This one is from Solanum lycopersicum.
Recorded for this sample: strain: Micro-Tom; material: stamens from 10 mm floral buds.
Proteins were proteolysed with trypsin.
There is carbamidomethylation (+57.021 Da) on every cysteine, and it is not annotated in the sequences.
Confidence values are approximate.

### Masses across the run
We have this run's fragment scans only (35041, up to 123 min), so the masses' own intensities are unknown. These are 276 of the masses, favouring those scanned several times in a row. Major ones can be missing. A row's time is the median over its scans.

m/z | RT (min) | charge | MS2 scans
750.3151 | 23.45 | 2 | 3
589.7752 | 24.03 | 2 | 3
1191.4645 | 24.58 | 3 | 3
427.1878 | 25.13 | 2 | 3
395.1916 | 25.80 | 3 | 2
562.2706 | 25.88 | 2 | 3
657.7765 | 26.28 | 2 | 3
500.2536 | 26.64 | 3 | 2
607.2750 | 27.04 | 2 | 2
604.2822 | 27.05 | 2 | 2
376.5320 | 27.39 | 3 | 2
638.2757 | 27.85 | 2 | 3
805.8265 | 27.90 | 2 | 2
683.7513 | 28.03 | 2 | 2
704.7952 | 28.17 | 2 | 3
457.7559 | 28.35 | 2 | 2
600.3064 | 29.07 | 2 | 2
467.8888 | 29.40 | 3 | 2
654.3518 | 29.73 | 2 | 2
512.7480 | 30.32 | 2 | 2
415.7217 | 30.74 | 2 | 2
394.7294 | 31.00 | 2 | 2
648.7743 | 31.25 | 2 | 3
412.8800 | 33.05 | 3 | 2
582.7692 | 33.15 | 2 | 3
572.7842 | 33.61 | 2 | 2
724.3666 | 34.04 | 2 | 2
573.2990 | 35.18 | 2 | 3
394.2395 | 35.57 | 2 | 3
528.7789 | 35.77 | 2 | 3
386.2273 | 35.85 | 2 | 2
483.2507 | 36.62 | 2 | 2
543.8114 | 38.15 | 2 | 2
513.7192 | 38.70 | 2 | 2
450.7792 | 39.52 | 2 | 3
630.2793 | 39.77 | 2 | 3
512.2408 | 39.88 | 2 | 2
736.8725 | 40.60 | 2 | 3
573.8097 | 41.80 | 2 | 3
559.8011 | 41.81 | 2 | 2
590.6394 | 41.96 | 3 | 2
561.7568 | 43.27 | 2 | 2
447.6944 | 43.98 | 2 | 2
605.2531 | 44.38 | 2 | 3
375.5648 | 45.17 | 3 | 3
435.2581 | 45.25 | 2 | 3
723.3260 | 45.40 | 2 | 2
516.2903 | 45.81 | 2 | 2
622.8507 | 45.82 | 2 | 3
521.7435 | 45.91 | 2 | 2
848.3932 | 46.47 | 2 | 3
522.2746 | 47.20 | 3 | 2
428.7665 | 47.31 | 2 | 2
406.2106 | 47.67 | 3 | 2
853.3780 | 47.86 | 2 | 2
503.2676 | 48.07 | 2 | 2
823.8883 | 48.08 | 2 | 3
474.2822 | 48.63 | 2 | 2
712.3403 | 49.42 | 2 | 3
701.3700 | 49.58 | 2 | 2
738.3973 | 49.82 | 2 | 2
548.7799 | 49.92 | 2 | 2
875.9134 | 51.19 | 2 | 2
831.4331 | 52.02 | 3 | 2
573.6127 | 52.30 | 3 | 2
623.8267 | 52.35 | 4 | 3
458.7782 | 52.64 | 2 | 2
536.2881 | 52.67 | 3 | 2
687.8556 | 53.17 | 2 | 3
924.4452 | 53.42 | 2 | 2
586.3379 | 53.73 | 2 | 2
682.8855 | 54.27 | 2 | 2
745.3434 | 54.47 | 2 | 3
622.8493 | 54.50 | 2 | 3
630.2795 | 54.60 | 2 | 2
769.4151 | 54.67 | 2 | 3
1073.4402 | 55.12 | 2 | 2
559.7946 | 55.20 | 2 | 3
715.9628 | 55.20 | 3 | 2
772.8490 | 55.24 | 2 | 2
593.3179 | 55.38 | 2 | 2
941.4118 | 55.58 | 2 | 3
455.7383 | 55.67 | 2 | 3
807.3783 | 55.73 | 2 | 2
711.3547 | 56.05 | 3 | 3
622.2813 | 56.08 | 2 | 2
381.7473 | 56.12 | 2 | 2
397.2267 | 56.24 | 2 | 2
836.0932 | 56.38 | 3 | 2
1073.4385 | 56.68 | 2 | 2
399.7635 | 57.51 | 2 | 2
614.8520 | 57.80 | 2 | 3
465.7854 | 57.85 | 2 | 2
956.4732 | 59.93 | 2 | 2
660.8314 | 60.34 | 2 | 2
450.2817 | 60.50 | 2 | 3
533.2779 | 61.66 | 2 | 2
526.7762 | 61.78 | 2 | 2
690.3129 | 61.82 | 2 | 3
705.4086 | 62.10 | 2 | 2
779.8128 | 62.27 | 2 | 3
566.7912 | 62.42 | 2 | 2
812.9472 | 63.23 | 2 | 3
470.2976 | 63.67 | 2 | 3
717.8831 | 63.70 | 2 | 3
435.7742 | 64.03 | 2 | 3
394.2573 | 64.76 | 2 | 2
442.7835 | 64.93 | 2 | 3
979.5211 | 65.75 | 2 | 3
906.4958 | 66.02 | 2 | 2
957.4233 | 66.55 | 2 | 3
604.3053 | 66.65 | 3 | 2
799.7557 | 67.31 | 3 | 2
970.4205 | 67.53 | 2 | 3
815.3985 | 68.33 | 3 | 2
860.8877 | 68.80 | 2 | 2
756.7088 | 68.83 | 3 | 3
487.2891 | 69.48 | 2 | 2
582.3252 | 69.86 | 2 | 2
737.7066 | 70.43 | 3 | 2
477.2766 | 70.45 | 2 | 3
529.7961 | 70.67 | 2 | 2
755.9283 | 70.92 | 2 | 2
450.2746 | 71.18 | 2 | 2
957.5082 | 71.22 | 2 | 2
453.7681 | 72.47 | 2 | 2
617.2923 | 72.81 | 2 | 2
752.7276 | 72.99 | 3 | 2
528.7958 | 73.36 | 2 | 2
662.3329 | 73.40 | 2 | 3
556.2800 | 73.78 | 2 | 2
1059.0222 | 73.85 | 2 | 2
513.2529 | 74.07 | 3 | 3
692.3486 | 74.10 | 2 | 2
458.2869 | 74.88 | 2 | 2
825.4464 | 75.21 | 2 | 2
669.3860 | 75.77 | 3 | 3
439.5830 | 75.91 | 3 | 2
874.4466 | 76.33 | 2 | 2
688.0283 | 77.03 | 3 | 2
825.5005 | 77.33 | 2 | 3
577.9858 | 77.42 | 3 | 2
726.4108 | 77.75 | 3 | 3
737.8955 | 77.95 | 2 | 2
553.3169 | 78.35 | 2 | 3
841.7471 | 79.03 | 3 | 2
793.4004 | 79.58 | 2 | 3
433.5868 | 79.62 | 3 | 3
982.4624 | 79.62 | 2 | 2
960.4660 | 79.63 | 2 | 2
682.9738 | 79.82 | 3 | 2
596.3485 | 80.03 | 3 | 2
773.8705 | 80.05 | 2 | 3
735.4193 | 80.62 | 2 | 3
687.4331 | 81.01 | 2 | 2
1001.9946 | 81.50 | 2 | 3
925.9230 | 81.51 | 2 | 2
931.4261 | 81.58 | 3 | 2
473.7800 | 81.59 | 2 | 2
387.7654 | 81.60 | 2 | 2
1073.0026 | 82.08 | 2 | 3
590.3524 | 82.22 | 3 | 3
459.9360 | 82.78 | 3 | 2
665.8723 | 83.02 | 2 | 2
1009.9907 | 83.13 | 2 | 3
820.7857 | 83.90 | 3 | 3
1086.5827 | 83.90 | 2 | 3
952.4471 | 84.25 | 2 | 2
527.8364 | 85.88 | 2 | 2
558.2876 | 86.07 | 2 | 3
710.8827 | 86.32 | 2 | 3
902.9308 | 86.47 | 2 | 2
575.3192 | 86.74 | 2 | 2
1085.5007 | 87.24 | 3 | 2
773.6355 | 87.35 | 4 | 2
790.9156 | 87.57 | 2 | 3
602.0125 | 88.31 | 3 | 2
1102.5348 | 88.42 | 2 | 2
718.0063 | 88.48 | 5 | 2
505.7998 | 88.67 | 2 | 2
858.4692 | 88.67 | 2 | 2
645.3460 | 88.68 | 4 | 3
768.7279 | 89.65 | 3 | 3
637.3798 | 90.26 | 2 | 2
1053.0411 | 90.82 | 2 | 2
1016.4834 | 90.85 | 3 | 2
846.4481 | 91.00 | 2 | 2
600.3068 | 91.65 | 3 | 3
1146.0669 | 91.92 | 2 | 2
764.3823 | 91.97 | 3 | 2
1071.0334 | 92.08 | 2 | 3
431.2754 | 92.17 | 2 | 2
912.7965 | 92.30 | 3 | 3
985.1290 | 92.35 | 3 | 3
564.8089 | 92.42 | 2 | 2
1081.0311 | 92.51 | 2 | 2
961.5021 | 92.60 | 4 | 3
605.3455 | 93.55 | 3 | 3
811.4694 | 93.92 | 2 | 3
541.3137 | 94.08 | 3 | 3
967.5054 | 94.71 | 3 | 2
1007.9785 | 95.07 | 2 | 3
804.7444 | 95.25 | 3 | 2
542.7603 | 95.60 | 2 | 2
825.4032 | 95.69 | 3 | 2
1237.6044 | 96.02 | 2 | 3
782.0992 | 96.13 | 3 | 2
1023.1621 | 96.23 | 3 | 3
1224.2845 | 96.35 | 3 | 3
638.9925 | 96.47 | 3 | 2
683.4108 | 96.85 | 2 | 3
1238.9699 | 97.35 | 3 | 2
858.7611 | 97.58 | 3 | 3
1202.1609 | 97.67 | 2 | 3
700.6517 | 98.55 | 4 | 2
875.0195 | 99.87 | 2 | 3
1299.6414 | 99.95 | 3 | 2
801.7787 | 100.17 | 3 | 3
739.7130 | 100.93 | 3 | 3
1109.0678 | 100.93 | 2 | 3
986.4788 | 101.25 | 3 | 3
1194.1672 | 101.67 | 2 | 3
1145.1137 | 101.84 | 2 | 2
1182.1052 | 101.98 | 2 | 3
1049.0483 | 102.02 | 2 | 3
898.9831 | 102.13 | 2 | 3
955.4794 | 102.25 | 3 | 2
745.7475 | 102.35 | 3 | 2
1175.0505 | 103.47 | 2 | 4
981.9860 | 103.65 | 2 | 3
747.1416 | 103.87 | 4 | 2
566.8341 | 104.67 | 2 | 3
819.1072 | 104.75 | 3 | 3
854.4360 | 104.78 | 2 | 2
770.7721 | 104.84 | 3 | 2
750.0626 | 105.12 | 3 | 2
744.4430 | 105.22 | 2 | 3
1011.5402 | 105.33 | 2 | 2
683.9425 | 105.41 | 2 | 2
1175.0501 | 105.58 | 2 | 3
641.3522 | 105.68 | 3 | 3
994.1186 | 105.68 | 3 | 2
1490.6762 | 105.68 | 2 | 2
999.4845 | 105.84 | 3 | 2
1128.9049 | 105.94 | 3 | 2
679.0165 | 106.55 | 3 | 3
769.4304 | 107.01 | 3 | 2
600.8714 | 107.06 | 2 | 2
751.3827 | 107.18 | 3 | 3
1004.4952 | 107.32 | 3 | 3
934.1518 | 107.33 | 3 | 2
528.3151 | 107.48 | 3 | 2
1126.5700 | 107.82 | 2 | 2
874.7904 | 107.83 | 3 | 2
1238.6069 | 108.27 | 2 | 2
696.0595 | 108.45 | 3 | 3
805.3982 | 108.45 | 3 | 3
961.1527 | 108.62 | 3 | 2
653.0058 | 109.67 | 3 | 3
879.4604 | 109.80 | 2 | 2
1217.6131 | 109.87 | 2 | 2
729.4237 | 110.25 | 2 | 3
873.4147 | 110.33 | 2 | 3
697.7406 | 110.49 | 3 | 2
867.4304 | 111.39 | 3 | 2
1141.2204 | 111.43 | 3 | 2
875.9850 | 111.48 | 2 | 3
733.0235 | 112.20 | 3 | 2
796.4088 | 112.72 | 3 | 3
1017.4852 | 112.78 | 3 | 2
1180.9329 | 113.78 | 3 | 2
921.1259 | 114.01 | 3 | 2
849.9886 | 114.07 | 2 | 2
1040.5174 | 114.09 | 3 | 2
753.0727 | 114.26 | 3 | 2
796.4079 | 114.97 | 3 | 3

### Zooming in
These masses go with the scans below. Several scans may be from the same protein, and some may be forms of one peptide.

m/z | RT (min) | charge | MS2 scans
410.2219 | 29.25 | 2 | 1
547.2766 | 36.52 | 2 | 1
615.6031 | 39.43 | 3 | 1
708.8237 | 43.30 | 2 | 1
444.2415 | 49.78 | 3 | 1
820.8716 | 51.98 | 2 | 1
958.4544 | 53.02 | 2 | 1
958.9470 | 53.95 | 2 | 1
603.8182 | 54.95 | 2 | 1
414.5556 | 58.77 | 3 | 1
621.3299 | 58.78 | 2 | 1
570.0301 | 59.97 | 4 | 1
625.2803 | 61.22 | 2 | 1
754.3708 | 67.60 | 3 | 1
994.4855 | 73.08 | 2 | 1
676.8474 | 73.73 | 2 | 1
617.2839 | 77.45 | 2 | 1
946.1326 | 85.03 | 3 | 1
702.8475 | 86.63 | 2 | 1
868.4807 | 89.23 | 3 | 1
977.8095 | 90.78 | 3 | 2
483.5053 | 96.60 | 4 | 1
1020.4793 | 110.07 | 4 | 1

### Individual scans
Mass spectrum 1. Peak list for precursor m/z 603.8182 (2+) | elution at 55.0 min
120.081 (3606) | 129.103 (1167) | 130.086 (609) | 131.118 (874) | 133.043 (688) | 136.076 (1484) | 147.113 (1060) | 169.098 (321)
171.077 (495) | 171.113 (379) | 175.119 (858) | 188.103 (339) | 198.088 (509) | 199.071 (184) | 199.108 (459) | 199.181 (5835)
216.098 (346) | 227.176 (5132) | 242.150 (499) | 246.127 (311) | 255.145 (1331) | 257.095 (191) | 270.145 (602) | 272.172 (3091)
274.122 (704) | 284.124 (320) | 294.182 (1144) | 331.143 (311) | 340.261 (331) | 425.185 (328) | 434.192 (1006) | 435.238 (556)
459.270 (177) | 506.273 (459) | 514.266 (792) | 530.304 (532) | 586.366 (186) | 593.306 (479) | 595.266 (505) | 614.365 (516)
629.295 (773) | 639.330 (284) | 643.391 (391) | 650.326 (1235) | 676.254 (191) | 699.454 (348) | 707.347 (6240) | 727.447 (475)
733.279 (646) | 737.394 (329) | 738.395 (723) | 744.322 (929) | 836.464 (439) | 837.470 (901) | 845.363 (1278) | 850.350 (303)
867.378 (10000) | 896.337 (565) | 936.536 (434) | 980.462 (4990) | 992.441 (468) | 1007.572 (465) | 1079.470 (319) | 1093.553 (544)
Assignment: LIICGGSAYPR
Posterior probability: 0.50
Next best: LLICGGSAYPR, 0.50
The I/L forms fit the peaks equally well.
From: Serine hydroxymethyltransferase (LOC101256090, A0A3Q7GNF6)
Matched peaks (first sequence):
175.119  y_1
272.172  y_2
435.238  y_3
506.273  y_4
593.306  y_5
650.326  y_6
707.347  y_7
867.378  y_8
434.192  y_8²⁺
980.462  y_9
1093.553  y_10
227.176  b_2
340.261  b_3
255.145  y_2-NH3
850.350  y_8-NH3
425.185  y_8-H2O²⁺
199.181  a_2
246.127  IC-CO internal
274.122  IC internal
331.143  ICG internal
133.043  immonium C(cam)
136.076  immonium Y
Probable co-eluting peptide: QSFTDDGYFK, charge 2, m/z 604.27; its peaks: y_1 147.113, b_2 216.098, y_2 294.182, y_4 514.266, y_5 629.295, y_6 744.322, y_7 845.363, y_8 992.441, y_9 1079.470

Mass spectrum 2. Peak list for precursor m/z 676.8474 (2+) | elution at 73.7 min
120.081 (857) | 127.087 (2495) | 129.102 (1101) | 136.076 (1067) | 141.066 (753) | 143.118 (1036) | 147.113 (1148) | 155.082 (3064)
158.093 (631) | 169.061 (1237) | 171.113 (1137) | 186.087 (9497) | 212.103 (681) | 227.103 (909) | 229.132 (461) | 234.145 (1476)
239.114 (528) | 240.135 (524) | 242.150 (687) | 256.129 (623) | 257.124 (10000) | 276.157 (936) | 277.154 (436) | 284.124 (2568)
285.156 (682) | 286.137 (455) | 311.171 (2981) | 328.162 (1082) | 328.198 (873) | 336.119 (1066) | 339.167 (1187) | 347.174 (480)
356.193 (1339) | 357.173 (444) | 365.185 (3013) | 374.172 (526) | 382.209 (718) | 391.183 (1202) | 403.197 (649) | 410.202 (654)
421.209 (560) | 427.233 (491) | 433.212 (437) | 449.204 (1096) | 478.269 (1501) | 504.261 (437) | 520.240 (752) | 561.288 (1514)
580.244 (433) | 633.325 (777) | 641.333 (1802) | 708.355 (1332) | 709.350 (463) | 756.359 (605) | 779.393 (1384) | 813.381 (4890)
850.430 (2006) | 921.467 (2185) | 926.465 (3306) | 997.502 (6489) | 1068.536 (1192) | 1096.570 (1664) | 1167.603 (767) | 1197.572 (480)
Assignment: ANAVALGDYLMSK
Posterior probability: 0.99
From: Serine hydroxymethyltransferase (LOC101256090, A0A3Q7GNF6)
Matched peaks:
147.113  y_1
234.145  y_2
365.185  y_3
478.269  y_4
641.333  y_5
756.359  y_6
813.381  y_7
926.465  y_8
997.502  y_9
1096.570  y_10
1167.603  y_11
186.087  b_2
257.124  b_3
356.193  b_4
427.233  b_5
129.102  y_1-H2O
347.174  y_3-H2O
169.061  b_2-NH3
239.114  b_3-H2O
339.167  b_4-NH3
410.202  b_5-NH3
158.093  a_2
229.132  a_3
328.198  a_4
143.118  AV-CO internal
171.113  AV internal
242.150  AVA internal
277.154  YL internal
285.156  NAV internal
336.119  GDY internal
449.204  LGDY internal
136.076  immonium Y
Probable co-eluting peptide: GPEFAAAFGIDEK, charge 2, m/z 676.33; its peaks: b_2 155.082, y_2 276.157, b_3 284.124, y_3 391.183, y_5 561.288, y_6 708.355, y_7 779.393, y_8 850.430, y_9 921.467, y_10 1068.536, y_11 1197.572

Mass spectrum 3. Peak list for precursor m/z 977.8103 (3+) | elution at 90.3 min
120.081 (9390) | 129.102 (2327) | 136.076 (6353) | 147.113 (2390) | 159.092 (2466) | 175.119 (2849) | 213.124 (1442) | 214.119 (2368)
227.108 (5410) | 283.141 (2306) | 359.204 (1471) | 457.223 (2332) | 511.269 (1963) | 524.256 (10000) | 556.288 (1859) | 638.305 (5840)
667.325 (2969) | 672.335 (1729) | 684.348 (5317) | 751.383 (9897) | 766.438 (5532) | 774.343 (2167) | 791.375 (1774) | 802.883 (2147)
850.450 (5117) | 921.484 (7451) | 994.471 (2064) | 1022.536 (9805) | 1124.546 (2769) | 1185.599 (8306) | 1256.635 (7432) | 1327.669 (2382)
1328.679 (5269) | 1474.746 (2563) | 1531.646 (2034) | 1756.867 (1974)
Assignment: WGVNVQPYSGSPANFAAYTAVLNPHDR
Posterior probability: 0.99
From: Serine hydroxymethyltransferase (LOC101256090, A0A3Q7GNF6)
Matched peaks:
175.119  y_1
524.256  y_4
638.305  y_5
751.383  y_6
850.450  y_7
921.484  y_8
1022.536  y_9
1185.599  y_10
1256.635  y_11
1327.669  y_12
1474.746  y_13
1756.867  y_16
994.471  y_19²⁺
1124.546  y_21²⁺
457.223  b_4
556.288  b_5
684.348  b_6
667.325  b_6-NH3
214.119  VN internal
283.141  PAN internal
120.081  immonium F
136.076  immonium Y
159.092  immonium W

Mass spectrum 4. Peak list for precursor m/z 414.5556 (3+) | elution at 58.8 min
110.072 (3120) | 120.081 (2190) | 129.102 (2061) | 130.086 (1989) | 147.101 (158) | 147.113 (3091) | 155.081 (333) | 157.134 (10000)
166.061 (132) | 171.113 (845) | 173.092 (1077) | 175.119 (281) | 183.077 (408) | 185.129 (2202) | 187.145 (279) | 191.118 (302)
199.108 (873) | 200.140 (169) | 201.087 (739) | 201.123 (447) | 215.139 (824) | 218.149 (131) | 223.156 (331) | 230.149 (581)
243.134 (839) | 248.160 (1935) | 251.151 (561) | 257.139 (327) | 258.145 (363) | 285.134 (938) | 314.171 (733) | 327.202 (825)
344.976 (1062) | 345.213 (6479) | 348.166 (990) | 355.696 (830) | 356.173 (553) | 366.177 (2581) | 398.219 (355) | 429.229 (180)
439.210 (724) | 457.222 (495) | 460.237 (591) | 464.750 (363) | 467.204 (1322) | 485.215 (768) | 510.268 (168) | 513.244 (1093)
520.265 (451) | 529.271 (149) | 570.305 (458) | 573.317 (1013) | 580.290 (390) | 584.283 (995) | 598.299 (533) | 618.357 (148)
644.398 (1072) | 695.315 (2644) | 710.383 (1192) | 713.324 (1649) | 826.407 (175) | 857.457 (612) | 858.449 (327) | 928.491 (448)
Assignment: ALEAFHLDPTK
Posterior probability: 0.99
From: Serine hydroxymethyltransferase (LOC101256090, A0A3Q7GNF6)
Matched peaks:
147.113  y_1
248.160  y_2
345.213  y_3
460.237  y_4
710.383  y_6
355.696  y_6²⁺
857.457  y_7
429.229  y_7²⁺
928.491  y_8
464.750  y_8²⁺
529.271  y_9²⁺
185.129  b_2
314.171  b_3
129.102  y_1-H2O
130.086  y_1-NH3
230.149  y_2-H2O
327.202  y_3-H2O
520.265  y_9-H2O²⁺
157.134  a_2
171.113  PT-CO internal
173.092  EA-CO internal
183.077  EA-H2O internal
199.108  PT internal
201.087  EA internal
215.139  LE-CO internal
223.156  HL-CO internal
243.134  LE internal
251.151  HL internal
257.139  FH-CO internal
285.134  FH internal
356.173  AFH internal
366.177  HLD internal
398.219  FHL internal
485.215  EAFH internal
513.244  FHLD internal
110.072  immonium H
120.081  immonium F

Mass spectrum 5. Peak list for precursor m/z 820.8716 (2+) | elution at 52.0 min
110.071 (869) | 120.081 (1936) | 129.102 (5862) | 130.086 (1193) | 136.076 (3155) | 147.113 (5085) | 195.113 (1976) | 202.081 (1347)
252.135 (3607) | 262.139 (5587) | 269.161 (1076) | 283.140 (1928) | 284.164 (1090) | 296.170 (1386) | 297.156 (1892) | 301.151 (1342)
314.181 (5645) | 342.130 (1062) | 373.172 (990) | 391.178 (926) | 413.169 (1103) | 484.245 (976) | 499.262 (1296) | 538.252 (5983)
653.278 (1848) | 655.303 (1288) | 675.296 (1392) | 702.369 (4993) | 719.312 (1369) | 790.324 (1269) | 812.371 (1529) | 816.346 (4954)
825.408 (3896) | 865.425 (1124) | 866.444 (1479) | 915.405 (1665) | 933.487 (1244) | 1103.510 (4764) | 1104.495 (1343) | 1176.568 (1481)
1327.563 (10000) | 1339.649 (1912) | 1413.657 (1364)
Assignment: KGQPEDAVYDFEDK
Posterior probability: 0.99
From: Serine hydroxymethyltransferase (LOC101256090, A0A3Q7GNF6)
Matched peaks:
147.113  y_1
262.139  y_2
391.178  y_3
538.252  y_4
653.278  y_5
816.346  y_6
915.405  y_7
1327.563  y_11
314.181  b_3
655.303  b_6
825.408  b_8
1103.510  b_10
129.102  y_1-H2O
130.086  y_1-NH3
373.172  y_3-H2O
719.312  y_12-H2O²⁺
296.170  b_3-H2O
297.156  b_3-NH3
283.140  GQP internal
342.130  PED internal
675.296  PEDAVY internal
120.081  immonium F
136.076  immonium Y

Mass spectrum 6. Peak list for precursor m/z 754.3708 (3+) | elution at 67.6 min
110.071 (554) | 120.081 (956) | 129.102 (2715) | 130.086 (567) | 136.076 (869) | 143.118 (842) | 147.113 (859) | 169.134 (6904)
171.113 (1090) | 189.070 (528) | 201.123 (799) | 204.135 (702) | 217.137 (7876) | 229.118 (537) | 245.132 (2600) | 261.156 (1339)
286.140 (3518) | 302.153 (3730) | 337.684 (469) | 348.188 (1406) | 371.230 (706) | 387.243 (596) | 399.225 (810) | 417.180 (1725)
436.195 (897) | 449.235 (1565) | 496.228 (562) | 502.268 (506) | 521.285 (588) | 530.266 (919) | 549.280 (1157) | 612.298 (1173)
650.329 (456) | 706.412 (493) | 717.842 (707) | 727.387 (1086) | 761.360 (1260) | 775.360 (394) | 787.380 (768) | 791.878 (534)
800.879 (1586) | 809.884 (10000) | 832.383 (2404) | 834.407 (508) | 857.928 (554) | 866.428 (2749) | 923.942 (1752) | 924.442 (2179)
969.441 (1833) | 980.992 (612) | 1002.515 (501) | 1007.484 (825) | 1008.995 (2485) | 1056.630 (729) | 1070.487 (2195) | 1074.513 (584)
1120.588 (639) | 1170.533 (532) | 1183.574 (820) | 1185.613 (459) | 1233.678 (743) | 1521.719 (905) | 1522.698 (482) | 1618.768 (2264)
Assignment: IMGLDLPSGGHLTHGYYTSGGK
Posterior probability: 0.99
From: Serine hydroxymethyltransferase (LOC101256090, A0A3Q7GNF6)
Matched peaks:
147.113  y_1
204.135  y_2
261.156  y_3
348.188  y_4
449.235  y_5
612.298  y_6
775.360  y_7
832.383  y_8
969.441  y_9
1070.487  y_10
1183.574  y_11
717.842  y_14²⁺
1521.719  y_15
761.360  y_15²⁺
1618.768  y_16
809.884  y_16²⁺
866.428  y_17²⁺
923.942  y_18²⁺
1008.995  y_20²⁺
1074.513  y_21²⁺
245.132  b_2
302.153  b_3
530.266  b_5
129.102  y_1-H2O
130.086  y_1-NH3
800.879  y_16-H2O²⁺
217.137  a_2
502.268  a_5
143.118  GL-CO internal
171.113  GL internal
189.070  MG internal
201.123  LD-CO internal
229.118  LD internal
286.140  GLD internal
399.225  GLDL internal
417.180  MGLD internal
436.195  PSGGH internal
549.280  PSGGHL internal
110.071  immonium H
136.076  immonium Y
924.442  y_18²⁺ isotope

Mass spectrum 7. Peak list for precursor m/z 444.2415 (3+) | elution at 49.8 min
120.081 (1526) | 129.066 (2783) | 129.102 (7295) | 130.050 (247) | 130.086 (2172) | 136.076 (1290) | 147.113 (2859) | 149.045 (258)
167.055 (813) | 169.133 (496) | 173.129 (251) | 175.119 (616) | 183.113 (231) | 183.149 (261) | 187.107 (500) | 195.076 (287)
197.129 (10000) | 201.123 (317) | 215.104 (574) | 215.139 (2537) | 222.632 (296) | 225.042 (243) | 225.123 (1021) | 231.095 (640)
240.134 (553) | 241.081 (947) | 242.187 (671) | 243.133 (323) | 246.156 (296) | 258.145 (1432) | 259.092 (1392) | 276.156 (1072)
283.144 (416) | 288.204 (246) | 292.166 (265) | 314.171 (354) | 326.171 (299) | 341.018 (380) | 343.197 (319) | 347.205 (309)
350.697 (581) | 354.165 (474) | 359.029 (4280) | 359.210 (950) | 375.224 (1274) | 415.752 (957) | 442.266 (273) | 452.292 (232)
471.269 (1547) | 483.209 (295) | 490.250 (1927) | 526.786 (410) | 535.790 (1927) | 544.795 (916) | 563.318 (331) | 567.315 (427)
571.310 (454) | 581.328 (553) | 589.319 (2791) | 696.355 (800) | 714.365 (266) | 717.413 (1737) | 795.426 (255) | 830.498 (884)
Assignment: EIEELKVDVEK
Posterior probability: 0.99
From: Serine hydroxymethyltransferase (LOC101256090, A0A3Q7GNF6)
Matched peaks:
147.113  y_1
276.156  y_2
375.224  y_3
490.250  y_4
589.319  y_5
717.413  y_6
359.210  y_6²⁺
830.498  y_7
415.752  y_7²⁺
544.795  y_9²⁺
243.133  b_2
129.102  y_1-H2O
130.086  y_1-NH3
258.145  y_2-H2O
571.310  y_5-H2O
350.697  y_6-NH3²⁺
471.269  y_8-H2O²⁺
535.790  y_9-H2O²⁺
225.123  b_2-H2O
354.165  b_3-H2O
483.209  b_4-H2O
215.139  a_2
314.171  VDV internal
343.197  KVD internal
442.266  KVDV internal

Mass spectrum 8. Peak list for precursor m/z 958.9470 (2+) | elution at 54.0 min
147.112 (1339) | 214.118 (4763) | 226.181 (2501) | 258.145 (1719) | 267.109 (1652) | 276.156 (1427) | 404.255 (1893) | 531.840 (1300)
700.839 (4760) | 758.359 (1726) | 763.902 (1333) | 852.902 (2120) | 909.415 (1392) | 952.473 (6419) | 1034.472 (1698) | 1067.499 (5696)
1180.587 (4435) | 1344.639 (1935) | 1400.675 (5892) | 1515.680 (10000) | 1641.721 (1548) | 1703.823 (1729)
Assignment: VNSTN[Deamidated]GYIDYDRLEEK
Posterior probability: 0.99
From: Serine hydroxymethyltransferase (LOC101256090, A0A3Q7GNF6)
Matched peaks:
147.112  y_1
276.156  y_2
952.473  y_7
1067.499  y_8
1180.587  y_9
1400.675  y_11
700.839  y_11²⁺
1515.680  y_12
758.359  y_12²⁺
909.415  y_15²⁺
214.118  b_2
1641.721  b_14
258.145  y_2-H2O

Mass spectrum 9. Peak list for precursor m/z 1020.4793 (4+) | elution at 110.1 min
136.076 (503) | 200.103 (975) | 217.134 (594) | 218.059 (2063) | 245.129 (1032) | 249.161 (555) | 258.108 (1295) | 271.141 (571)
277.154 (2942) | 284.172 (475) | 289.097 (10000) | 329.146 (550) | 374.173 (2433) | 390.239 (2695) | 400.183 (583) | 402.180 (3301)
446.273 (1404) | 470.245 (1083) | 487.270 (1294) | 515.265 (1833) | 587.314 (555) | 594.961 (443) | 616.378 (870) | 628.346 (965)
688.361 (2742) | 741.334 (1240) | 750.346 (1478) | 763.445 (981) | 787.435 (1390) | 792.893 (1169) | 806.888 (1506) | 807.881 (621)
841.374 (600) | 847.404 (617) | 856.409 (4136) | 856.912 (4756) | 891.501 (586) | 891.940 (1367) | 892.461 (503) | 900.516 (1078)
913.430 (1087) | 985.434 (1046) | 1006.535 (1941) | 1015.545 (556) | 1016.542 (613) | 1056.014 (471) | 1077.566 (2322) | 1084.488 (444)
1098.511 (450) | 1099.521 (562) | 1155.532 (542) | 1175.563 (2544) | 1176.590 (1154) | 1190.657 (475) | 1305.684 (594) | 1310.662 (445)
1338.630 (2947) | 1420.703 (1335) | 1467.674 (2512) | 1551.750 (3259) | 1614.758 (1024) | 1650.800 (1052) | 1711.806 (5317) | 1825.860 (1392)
Assignment: CGALLLCDMAHISGLVAAQEAAN[Deamidated]PFEYCDLVTTTTHK
Posterior probability: 0.45
Next best: CGALLLCDMAHISGLVAAQEAANPFEYCDLVTTTTHK at M+1, 0.30; CGALLLCDMAHISGLVAAQ[Deamidated]EAANPFEYCDLVTTTTHK, 0.15
A deamidated peptide is hard to tell from a heavier isotope of the unmodified one.
From: Serine hydroxymethyltransferase (LOC101256090, A0A3Q7GNF6)
Matched peaks (first sequence):
284.172  y_2
587.314  y_5
688.361  y_6
787.435  y_7
900.516  y_8
1015.545  y_9
1175.563  y_10
1338.630  y_11
1467.674  y_12
1614.758  y_13
807.881  y_13²⁺
218.059  b_2
289.097  b_3
402.180  b_4
515.265  b_5
628.346  b_6
750.346  b_14²⁺
806.888  b_15²⁺
856.409  b_16²⁺
891.940  b_17²⁺
1056.014  b_20²⁺
741.334  b_14-H2O²⁺
847.404  b_16-H2O²⁺
487.270  a_5
200.103  AQ internal
217.134  PF-CO internal
245.129  PF internal
258.108  QE internal
271.141  AAQ internal
329.146  AQE internal
374.173  PFE internal
400.183  AAQE internal
136.076  immonium Y
856.912  b_16²⁺ isotope
1016.542  y_9 isotope

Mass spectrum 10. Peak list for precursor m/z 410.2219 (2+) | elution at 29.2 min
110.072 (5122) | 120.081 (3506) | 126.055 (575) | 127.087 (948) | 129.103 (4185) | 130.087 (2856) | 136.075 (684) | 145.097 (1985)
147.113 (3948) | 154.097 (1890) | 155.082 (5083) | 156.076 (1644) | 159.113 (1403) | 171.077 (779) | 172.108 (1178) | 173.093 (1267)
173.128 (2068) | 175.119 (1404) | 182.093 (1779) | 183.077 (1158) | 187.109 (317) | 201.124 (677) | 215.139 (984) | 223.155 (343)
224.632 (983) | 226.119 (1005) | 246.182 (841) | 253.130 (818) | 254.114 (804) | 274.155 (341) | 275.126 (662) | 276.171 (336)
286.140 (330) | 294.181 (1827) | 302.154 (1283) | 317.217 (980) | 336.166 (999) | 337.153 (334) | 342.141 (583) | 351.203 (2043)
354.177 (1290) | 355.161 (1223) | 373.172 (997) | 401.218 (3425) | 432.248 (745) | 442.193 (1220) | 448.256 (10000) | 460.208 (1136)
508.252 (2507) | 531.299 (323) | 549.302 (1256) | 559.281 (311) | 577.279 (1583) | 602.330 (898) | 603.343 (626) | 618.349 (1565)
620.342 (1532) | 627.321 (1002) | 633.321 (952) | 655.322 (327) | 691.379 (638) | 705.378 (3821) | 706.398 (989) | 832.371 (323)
Assignment: QAATPGFK
Posterior probability: 0.99
From: Serine hydroxymethyltransferase (LOC101256090, A0A3Q7GNF6)
Matched peaks:
147.113  y_1
294.181  y_2
351.203  y_3
448.256  y_4
224.632  y_4²⁺
549.302  y_5
620.342  y_6
691.379  y_7
129.103  y_1-H2O
130.087  y_1-NH3
276.171  y_2-H2O
602.330  y_6-H2O
182.093  b_2-H2O
183.077  b_2-NH3
253.130  b_3-H2O
254.114  b_3-NH3
354.177  b_4-H2O
355.161  b_4-NH3
508.252  b_6-H2O
655.322  b_7-H2O
172.108  a_2
401.218  precursor-H2O²⁺
127.087  PG-CO internal
145.097  AT-CO internal
155.082  PG internal
173.093  AT internal
120.081  immonium F
Probable co-eluting peptide: ISSVDAVK, charge 2, m/z 409.73; its peaks: b_2 201.124, y_2 246.182, y_3 317.217, y_4 432.248, y_6 618.349, y_7 705.378

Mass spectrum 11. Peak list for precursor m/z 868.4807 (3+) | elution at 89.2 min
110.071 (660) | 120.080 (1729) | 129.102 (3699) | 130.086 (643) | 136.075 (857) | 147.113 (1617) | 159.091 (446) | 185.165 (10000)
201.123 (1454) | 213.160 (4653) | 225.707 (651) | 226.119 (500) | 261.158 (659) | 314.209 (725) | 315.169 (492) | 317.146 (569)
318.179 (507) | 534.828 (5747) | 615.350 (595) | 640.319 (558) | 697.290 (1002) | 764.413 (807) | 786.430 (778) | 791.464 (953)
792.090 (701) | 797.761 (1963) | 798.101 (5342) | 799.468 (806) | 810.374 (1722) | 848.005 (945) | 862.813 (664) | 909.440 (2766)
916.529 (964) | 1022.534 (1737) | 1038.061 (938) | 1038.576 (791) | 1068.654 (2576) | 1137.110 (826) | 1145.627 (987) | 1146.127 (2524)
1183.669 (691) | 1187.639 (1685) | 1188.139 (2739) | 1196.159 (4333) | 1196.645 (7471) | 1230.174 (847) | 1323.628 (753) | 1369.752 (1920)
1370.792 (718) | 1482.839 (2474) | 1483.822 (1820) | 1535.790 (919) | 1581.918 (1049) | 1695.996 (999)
Assignment: LVTGGTENHLVLWDLRPLGLTGNK
Posterior probability: 0.99
From: Serine hydroxymethyltransferase (LOC101256090, A0A3Q7GNF6)
Matched peaks:
147.113  y_1
261.158  y_2
318.179  y_3
799.468  y_8
1068.654  y_10
534.828  y_10²⁺
1183.669  y_11
1369.752  y_12
1482.839  y_13
1581.918  y_14
791.464  y_14²⁺
848.005  y_15²⁺
916.529  y_16²⁺
1038.061  y_18²⁺
1145.627  y_21²⁺
1196.159  y_22²⁺
797.761  y_22³⁺
213.160  b_2
314.209  b_3
909.440  b_9
1022.534  b_10
1535.790  b_14
129.102  y_1-H2O
130.086  y_1-NH3
1137.110  y_21-NH3²⁺
1187.639  y_22-NH3²⁺
640.319  b_7-H2O
185.165  a_2
862.813  precursor-NH3³⁺
201.123  VT internal
315.169  VTGG internal
317.146  TGGT internal
110.071  immonium H
159.091  immonium W
798.101  y_22³⁺ isotope
1146.127  y_21²⁺ isotope
1188.139  y_22-NH3²⁺ isotope

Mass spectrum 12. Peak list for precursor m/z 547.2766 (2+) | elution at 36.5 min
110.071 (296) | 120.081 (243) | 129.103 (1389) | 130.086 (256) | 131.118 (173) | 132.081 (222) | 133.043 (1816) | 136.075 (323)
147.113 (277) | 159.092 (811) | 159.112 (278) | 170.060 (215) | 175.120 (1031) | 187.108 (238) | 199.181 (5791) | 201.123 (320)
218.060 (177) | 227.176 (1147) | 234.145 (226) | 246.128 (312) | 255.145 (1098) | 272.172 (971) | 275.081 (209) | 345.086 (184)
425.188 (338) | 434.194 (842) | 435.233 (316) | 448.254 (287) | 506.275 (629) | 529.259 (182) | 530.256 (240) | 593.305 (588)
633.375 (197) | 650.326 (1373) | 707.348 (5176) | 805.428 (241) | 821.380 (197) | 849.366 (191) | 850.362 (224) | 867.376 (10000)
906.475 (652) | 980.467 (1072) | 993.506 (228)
Assignment: IICGGSAYPR
Posterior probability: 0.65
Next best: LICGGSAYPR, 0.30
The I/L forms fit the peaks equally well.
From: Serine hydroxymethyltransferase (LOC101256090, A0A3Q7GNF6)
Matched peaks (first sequence):
175.120  y_1
272.172  y_2
435.233  y_3
506.275  y_4
593.305  y_5
650.326  y_6
707.348  y_7
867.376  y_8
434.194  y_8²⁺
980.467  y_9
227.176  b_2
255.145  y_2-NH3
849.366  y_8-H2O
850.362  y_8-NH3
425.188  y_8-H2O²⁺
199.181  a_2
218.060  CG internal
275.081  CGG internal
133.043  immonium C(cam)
136.075  immonium Y

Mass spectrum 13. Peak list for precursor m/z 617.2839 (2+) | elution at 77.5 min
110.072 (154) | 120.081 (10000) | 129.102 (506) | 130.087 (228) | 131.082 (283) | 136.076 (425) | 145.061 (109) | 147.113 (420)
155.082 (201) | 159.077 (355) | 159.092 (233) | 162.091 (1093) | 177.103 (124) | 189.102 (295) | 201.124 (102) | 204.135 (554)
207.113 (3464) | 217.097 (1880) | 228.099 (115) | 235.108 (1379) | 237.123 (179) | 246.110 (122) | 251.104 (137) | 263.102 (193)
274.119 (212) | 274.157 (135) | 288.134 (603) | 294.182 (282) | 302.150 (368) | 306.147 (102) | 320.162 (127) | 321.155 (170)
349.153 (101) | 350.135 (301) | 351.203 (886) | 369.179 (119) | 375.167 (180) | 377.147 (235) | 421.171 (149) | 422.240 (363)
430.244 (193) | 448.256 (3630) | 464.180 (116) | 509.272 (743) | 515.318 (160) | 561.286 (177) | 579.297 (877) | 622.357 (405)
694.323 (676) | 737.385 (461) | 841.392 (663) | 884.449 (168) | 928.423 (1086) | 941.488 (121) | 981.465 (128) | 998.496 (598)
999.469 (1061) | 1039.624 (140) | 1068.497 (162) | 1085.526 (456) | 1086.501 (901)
Assignment: FSASFDMPGFK
Posterior probability: 0.99
From: Serine hydroxymethyltransferase (LOC101256090, A0A3Q7GNF6)
Matched peaks:
147.113  y_1
294.182  y_2
351.203  y_3
448.256  y_4
579.297  y_5
694.323  y_6
841.392  y_7
928.423  y_8
999.469  y_9
1086.501  y_10
235.108  b_2
306.147  b_3
129.102  y_1-H2O
130.087  y_1-NH3
430.244  y_4-H2O
217.097  b_2-H2O
288.134  b_3-H2O
375.167  b_4-H2O
207.113  a_2
131.082  SA-CO internal
155.082  PG internal
159.077  SA internal
228.099  SAS-H2O internal
246.110  SAS internal
263.102  FD internal
302.150  PGF internal
350.135  SFD internal
421.171  ASFD internal
120.081  immonium F
Probable co-eluting peptide: FSGGFDISAFGK, charge 2, m/z 616.80; its peaks: y_2 204.135, b_4 349.153, y_4 422.240, y_5 509.272, y_6 622.357, y_7 737.385, y_8 884.449, y_10 998.496, y_11 1085.526

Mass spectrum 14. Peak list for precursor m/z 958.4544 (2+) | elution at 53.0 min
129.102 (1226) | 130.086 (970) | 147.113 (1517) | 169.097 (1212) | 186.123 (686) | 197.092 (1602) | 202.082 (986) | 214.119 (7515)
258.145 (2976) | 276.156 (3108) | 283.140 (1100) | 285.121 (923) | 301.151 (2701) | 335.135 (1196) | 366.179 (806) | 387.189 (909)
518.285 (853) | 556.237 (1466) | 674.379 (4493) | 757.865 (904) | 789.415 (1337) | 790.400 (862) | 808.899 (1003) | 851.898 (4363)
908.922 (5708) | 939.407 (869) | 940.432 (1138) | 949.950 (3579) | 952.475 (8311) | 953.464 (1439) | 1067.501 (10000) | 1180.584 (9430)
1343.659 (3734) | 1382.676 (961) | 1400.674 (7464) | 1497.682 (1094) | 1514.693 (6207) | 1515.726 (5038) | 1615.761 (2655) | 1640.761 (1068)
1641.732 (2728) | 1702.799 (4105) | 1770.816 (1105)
Compared with scan 8, this peptide measures about 0.99 Da lighter. Recurring here: that scan's b_2, y_1, y_2, y_7, y_8, y_9 and y_11. Shifted by that mass, divided by the ion's charge: scan 8's b_14 to 1640.761, y_12²⁺ to 757.865, y_15²⁺ to 908.922.
Assignment: VNSTNGYIDYDRLEEK
Posterior probability: 0.99
From: Serine hydroxymethyltransferase (LOC101256090, A0A3Q7GNF6)
Matched peaks:
147.113  y_1
276.156  y_2
518.285  y_4
674.379  y_5
789.415  y_6
952.475  y_7
1067.501  y_8
1180.584  y_9
1343.659  y_10
1400.674  y_11
757.865  y_12²⁺
1615.761  y_13
1702.799  y_14
851.898  y_14²⁺
908.922  y_15²⁺
214.119  b_2
301.151  b_3
1640.761  b_14
129.102  y_1-H2O
130.086  y_1-NH3
258.145  y_2-H2O
387.189  y_3-H2O
1382.676  y_11-H2O
1497.682  y_12-NH3
197.092  b_2-NH3
283.140  b_3-H2O
556.237  b_6-NH3
186.123  a_2
949.950  precursor-NH3²⁺
202.082  NS internal
335.135  NGY internal

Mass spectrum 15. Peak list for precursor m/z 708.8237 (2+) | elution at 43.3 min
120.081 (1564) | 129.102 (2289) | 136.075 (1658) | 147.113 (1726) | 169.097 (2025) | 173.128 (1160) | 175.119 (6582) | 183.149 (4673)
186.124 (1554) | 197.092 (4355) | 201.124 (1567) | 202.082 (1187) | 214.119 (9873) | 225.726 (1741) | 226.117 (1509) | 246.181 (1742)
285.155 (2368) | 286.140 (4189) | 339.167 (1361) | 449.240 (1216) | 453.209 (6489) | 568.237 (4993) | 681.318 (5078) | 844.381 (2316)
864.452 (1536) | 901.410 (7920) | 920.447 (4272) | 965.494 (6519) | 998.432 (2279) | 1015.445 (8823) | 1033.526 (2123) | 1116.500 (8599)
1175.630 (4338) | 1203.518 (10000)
Compared with scan 14, the neutral mass is about 499.26 Da lighter. Shared peaks include that scan's b_2. Moved by the same mass: that scan's y_5 to 175.119 (y_1 here), y_7 to 453.209 (y_3 here), y_8 to 568.237 (y_4 here), y_9 to 681.318 (y_5 here), y_10 to 844.381 (y_6 here).
Assignment: VNSTNGYIDYDR
Posterior probability: 0.99
From: Serine hydroxymethyltransferase (LOC101256090, A0A3Q7GNF6)
Matched peaks:
175.119  y_1
453.209  y_3
568.237  y_4
681.318  y_5
844.381  y_6
901.410  y_7
1015.445  y_8
1116.500  y_9
1203.518  y_10
214.119  b_2
998.432  y_8-NH3
197.092  b_2-NH3
186.124  a_2
202.082  NS internal
136.075  immonium Y

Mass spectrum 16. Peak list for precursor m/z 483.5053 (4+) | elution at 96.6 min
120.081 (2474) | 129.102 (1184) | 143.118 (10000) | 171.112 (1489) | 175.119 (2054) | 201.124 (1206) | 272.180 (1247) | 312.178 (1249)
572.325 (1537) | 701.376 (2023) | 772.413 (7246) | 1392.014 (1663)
Assignment: GLVEKDFEQIAEFLHR
Posterior probability: 0.90
From: Serine hydroxymethyltransferase (LOC101256090, A0A3Q7GNF6)
Matched peaks:
175.119  y_1
312.178  y_2
572.325  y_4
701.376  y_5
772.413  y_6
171.112  b_2
143.118  a_2
120.081  immonium F

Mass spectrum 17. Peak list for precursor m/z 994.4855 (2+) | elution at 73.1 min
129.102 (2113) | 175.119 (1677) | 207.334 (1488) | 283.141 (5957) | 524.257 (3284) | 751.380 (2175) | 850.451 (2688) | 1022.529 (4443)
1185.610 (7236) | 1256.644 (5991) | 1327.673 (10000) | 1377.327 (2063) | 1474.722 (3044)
Compared with scan 3, this peptide measures about 943.45 Da lighter. Recurring here: that scan's y_4, y_6, y_7, y_9, y_10, y_11, y_12 and y_13.
Assignment: SGSPANFAAYTAVLNPHDR
Posterior probability: 0.99
From: Serine hydroxymethyltransferase (LOC101256090, A0A3Q7GNF6)
Matched peaks:
175.119  y_1
524.257  y_4
751.380  y_6
850.451  y_7
1022.529  y_9
1185.610  y_10
1256.644  y_11
1327.673  y_12
1474.722  y_13
283.141  PAN internal

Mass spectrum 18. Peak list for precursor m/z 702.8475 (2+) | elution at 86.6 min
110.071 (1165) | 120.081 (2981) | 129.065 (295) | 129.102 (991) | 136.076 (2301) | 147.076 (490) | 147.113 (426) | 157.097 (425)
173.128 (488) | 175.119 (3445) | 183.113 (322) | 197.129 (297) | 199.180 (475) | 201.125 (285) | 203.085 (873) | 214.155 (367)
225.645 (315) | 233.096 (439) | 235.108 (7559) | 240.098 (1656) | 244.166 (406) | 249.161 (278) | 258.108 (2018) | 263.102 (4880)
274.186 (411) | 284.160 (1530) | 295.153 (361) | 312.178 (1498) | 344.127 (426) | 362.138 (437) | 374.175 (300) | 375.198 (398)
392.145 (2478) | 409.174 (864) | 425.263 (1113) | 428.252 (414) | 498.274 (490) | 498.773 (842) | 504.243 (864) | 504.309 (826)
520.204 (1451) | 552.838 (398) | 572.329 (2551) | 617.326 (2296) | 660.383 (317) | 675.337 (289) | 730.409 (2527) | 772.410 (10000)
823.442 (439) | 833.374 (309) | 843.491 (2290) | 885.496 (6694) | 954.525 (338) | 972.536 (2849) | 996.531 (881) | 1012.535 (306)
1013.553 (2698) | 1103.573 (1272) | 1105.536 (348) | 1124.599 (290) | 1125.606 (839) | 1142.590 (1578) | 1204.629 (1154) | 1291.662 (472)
Against scan 16, the neutral mass is about 526.31 Da lighter. Shared peaks include scan 16's y_1, y_2, y_4 and y_6.
Assignment: DFEQIAEFLHR
Posterior probability: 0.99
From: Serine hydroxymethyltransferase (LOC101256090, A0A3Q7GNF6)
Matched peaks:
175.119  y_1
312.178  y_2
425.263  y_3
572.329  y_4
772.410  y_6
885.496  y_7
1013.553  y_8
1142.590  y_9
263.102  b_2
392.145  b_3
520.204  b_4
833.374  b_7
295.153  y_2-NH3
996.531  y_8-NH3
498.274  y_8-H2O²⁺
235.108  a_2
240.098  EQ-H2O internal
258.108  EQ internal
110.071  immonium H
120.081  immonium F
Probable co-eluting peptide: LSTMELLLEAER, charge 2, m/z 702.87; its peaks: b_2 201.125, y_3 375.198, y_4 504.243, y_5 617.326, b_6 675.337, y_6 730.409, y_7 843.491, y_8 972.536, y_9 1103.573, y_10 1204.629, y_11 1291.662

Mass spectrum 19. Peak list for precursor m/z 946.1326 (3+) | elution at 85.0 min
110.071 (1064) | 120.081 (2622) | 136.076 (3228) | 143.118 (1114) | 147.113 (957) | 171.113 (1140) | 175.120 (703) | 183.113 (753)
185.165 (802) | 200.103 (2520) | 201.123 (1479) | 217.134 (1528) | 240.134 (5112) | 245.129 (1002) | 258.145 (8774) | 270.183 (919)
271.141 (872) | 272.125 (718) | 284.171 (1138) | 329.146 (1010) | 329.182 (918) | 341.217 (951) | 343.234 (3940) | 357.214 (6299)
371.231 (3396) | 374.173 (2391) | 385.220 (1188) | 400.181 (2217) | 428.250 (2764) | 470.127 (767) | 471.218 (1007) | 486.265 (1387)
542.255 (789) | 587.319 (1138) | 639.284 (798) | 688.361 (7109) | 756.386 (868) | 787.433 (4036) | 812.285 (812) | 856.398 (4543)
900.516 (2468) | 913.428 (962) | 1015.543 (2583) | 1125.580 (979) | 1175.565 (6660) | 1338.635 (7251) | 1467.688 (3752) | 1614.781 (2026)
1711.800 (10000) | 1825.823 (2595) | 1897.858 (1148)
Assignment: ISGLVAAQEAANPFEYCDLVTTTTHK
Posterior probability: 0.99
From: Serine hydroxymethyltransferase (LOC101256090, A0A3Q7GNF6)
Matched peaks:
147.113  y_1
284.171  y_2
385.220  y_3
486.265  y_4
587.319  y_5
688.361  y_6
787.433  y_7
900.516  y_8
1015.543  y_9
1175.565  y_10
1338.635  y_11
1467.688  y_12
1711.800  y_14
856.398  y_14²⁺
1825.823  y_15
913.428  y_15²⁺
201.123  b_2
258.145  b_3
371.231  b_4
1125.580  b_12
183.113  b_2-H2O
240.134  b_3-H2O
343.234  a_4
143.118  GL-CO internal
171.113  GL internal
200.103  AQ internal
217.134  PF-CO internal
245.129  PF internal
270.183  GLV internal
271.141  AAQ internal
272.125  EAA internal
329.146  AQE internal
341.217  GLVA internal
357.214  SGLV internal
374.173  PFE internal
400.181  AAQE internal
110.071  immonium H
120.081  immonium F
136.076  immonium Y

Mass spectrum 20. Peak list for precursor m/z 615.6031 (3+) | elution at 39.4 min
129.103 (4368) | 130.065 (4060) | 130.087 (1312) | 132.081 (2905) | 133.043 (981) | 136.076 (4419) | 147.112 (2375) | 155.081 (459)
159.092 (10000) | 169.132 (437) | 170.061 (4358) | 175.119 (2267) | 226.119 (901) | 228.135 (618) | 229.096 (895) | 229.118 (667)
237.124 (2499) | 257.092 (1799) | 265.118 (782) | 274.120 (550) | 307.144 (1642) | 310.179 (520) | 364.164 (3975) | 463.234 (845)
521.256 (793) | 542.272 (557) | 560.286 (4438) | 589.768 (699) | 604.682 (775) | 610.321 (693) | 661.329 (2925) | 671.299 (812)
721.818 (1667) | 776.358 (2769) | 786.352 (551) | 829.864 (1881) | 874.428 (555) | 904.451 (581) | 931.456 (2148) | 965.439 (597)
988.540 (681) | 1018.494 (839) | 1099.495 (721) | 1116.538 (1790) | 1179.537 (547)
Assignment: unidentified

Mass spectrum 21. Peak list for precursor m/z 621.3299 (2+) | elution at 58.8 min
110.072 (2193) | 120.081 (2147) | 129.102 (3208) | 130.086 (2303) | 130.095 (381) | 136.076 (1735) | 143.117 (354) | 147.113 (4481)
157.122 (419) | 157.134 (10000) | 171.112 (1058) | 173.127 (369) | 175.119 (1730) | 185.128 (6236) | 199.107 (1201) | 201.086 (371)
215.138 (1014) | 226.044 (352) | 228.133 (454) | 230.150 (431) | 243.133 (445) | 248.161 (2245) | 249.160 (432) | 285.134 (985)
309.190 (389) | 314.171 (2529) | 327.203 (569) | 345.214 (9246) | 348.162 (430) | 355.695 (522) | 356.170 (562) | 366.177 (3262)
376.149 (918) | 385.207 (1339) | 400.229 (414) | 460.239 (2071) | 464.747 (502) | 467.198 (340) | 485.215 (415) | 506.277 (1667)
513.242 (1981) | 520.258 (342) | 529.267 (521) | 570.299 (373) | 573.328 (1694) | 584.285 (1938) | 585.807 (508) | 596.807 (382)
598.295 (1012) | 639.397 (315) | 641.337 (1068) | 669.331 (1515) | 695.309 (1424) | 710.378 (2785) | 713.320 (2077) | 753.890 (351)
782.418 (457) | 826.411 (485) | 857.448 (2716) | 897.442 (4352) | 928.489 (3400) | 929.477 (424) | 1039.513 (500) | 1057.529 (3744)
The same neutral mass as scan 4, in a different charge state and at about the same time. The peaks in common include that scan's y_3, y_4, y_6, y_6²⁺, y_7, y_8, y_8²⁺ and y_9²⁺.
Assignment: ALEAFHLDPTK
Posterior probability: 0.99
From: Serine hydroxymethyltransferase (LOC101256090, A0A3Q7GNF6)
Matched peaks:
147.113  y_1
248.161  y_2
345.214  y_3
460.239  y_4
573.328  y_5
710.378  y_6
355.695  y_6²⁺
857.448  y_7
928.489  y_8
464.747  y_8²⁺
1057.529  y_9
529.267  y_9²⁺
585.807  y_10²⁺
185.128  b_2
314.171  b_3
385.207  b_4
669.331  b_6
782.418  b_7
897.442  b_8
129.102  y_1-H2O
130.086  y_1-NH3
230.150  y_2-H2O
327.203  y_3-H2O
1039.513  y_9-H2O
520.258  y_9-H2O²⁺
157.134  a_2
641.337  a_6
171.112  PT-CO internal
199.107  PT internal
201.086  EA internal
215.138  LE-CO internal
243.133  LE internal
285.134  FH internal
356.170  AFH internal
366.177  HLD internal
485.215  EAFH internal
513.242  FHLD internal
110.072  immonium H
120.081  immonium F

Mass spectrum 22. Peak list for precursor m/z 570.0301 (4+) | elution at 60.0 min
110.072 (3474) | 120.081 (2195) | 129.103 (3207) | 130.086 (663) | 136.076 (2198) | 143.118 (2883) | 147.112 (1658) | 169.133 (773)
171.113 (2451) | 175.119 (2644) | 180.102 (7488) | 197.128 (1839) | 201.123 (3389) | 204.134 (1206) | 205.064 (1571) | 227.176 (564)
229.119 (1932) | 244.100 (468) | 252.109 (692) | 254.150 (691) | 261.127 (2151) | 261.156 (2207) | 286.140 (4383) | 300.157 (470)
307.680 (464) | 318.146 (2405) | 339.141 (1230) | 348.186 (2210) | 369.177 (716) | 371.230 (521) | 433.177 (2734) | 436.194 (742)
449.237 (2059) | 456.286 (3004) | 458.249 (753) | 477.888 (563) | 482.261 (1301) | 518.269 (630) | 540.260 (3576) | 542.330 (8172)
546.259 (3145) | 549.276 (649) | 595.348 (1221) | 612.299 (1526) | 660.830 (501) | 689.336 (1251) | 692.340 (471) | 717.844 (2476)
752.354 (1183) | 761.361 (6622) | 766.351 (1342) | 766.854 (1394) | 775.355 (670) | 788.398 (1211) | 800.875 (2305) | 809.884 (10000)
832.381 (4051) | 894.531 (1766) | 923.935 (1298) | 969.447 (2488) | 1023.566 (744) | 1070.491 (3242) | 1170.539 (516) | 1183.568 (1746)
Relative to scan 6, the neutral mass is about 16.00 Da heavier. Shared peaks include scan 6's y_8, y_9, y_10, y_11, y_14²⁺, y_15²⁺, y_16²⁺ and y_18²⁺. Moved by the same mass: scan 6's b_2 to 261.127, b_3 to 318.146, b_5 to 546.259.
Assignment: IM[Oxidation]GLDLPSGGHLTHGYYTSGGK
Posterior probability: 0.99
From: Serine hydroxymethyltransferase (LOC101256090, A0A3Q7GNF6)
Matched peaks:
147.112  y_1
204.134  y_2
261.156  y_3
348.186  y_4
449.237  y_5
612.299  y_6
775.355  y_7
832.381  y_8
969.447  y_9
1070.491  y_10
1183.568  y_11
660.830  y_12²⁺
689.336  y_13²⁺
717.844  y_14²⁺
761.361  y_15²⁺
809.884  y_16²⁺
540.260  y_16³⁺
923.935  y_18²⁺
261.127  b_2
318.146  b_3
546.259  b_5
129.103  y_1-H2O
130.086  y_1-NH3
752.354  y_15-H2O²⁺
800.875  y_16-H2O²⁺
197.128  b_2-CH4SO
254.150  b_3-CH4SO
482.261  b_5-CH4SO
595.348  b_6-CH4SO
143.118  GL-CO internal
171.113  GL internal
201.123  LD-CO internal
205.064  M[Oxidation]G internal
229.119  LD internal
252.109  GGH internal
286.140  GLD internal
339.141  SGGH internal
433.177  M[Oxidation]GLD internal
436.194  PSGGH internal
549.276  PSGGHL internal
110.072  immonium H
136.076  immonium Y

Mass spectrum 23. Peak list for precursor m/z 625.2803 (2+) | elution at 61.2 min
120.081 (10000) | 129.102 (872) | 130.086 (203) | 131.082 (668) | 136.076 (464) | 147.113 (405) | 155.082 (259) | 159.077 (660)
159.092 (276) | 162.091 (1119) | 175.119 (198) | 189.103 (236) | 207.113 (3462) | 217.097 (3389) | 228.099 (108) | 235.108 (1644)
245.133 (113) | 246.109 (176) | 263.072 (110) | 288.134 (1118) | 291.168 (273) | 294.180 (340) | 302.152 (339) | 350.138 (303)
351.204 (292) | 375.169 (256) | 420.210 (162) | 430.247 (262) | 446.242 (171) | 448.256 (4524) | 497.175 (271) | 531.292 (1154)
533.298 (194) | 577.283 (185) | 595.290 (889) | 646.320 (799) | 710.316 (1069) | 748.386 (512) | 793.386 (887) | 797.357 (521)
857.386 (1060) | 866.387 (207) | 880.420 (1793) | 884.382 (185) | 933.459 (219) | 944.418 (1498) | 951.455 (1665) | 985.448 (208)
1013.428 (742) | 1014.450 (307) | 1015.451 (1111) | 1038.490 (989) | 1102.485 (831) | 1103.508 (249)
Relative to scan 13, the neutral mass is about 15.99 Da heavier. Shared peaks include that scan's b_2, y_1, y_2, y_3 and y_4. Moved by the same mass: scan 13's y_5 to 595.290, y_6 to 710.316, y_7 to 857.386, y_8 to 944.418, y_9 to 1015.451.
Assignment: FSASFDM[Oxidation]PGFK
Posterior probability: 0.99
From: Serine hydroxymethyltransferase (LOC101256090, A0A3Q7GNF6)
Matched peaks:
147.113  y_1
294.180  y_2
351.204  y_3
448.256  y_4
595.290  y_5
710.316  y_6
857.386  y_7
944.418  y_8
1015.451  y_9
1102.485  y_10
235.108  b_2
129.102  y_1-H2O
130.086  y_1-NH3
430.247  y_4-H2O
531.292  y_5-CH4SO
646.320  y_6-CH4SO
793.386  y_7-CH4SO
880.420  y_8-CH4SO
951.455  y_9-CH4SO
1038.490  y_10-CH4SO
217.097  b_2-H2O
288.134  b_3-H2O
375.169  b_4-H2O
207.113  a_2
131.082  SA-CO internal
155.082  PG internal
159.077  SA internal
228.099  SAS-H2O internal
246.109  SAS internal
263.072  DM[Oxidation] internal
302.152  PGF internal
120.081  immonium F

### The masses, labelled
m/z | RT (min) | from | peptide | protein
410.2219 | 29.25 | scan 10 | QAATPGFK | Serine hydroxymethyltransferase (A0A3Q7GNF6)
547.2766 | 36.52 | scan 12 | IICGGSAYPR (I or L uncertain) | Serine hydroxymethyltransferase (A0A3Q7GNF6)
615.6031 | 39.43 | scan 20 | not assigned | -
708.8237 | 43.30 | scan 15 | VNSTNGYIDYDR | Serine hydroxymethyltransferase (A0A3Q7GNF6)
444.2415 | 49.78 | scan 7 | EIEELKVDVEK | Serine hydroxymethyltransferase (A0A3Q7GNF6)
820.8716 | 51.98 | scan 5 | KGQPEDAVYDFEDK | Serine hydroxymethyltransferase (A0A3Q7GNF6)
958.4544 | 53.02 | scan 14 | VNSTNGYIDYDRLEEK | Serine hydroxymethyltransferase (A0A3Q7GNF6)
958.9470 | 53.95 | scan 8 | VNSTN[Deamidated]GYIDYDRLEEK | Serine hydroxymethyltransferase (A0A3Q7GNF6)
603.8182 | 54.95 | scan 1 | LIICGGSAYPR (I or L uncertain) | Serine hydroxymethyltransferase (A0A3Q7GNF6)
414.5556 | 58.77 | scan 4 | ALEAFHLDPTK | Serine hydroxymethyltransferase (A0A3Q7GNF6)
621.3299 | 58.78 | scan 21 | ALEAFHLDPTK | Serine hydroxymethyltransferase (A0A3Q7GNF6)
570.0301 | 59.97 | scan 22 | IM[Oxidation]GLDLPSGGHLTHGYYTSGGK | Serine hydroxymethyltransferase (A0A3Q7GNF6)
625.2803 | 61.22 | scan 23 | FSASFDM[Oxidation]PGFK | Serine hydroxymethyltransferase (A0A3Q7GNF6)
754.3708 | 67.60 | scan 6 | IMGLDLPSGGHLTHGYYTSGGK | Serine hydroxymethyltransferase (A0A3Q7GNF6)
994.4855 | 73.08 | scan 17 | SGSPANFAAYTAVLNPHDR | Serine hydroxymethyltransferase (A0A3Q7GNF6)
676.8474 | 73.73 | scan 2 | ANAVALGDYLMSK | Serine hydroxymethyltransferase (A0A3Q7GNF6)
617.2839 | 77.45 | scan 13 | FSASFDMPGFK | Serine hydroxymethyltransferase (A0A3Q7GNF6)
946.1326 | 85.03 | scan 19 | ISGLVAAQEAANPFEYCDLVTTTTHK | Serine hydroxymethyltransferase (A0A3Q7GNF6)
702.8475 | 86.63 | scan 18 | DFEQIAEFLHR | Serine hydroxymethyltransferase (A0A3Q7GNF6)
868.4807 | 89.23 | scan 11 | LVTGGTENHLVLWDLRPLGLTGNK | Serine hydroxymethyltransferase (A0A3Q7GNF6)
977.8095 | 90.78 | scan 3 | WGVNVQPYSGSPANFAAYTAVLNPHDR | Serine hydroxymethyltransferase (A0A3Q7GNF6)
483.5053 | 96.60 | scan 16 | GLVEKDFEQIAEFLHR | Serine hydroxymethyltransferase (A0A3Q7GNF6)
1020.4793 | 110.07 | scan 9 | CGALLLCDMAHISGLVAAQEAAN[Deamidated]PFEYCDLVTTTTHK (uncertain) | Serine hydroxymethyltransferase (A0A3Q7GNF6)

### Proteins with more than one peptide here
- Scans 1, 2, 3, 4, 5, 6, 7, 8, 9, 10, 11, 12, 13, 14, 15, 16, 17, 18, 19, 21, 22 and 23: 18 peptides of Serine hydroxymethyltransferase (LOC101256090, A0A3Q7GNF6). These scans cover residues 86-145, 161-176, 184-194, 208-244, 265-278, 305-312, 320-332, 336-359, 399-414 and 442-463 of its 471 residues.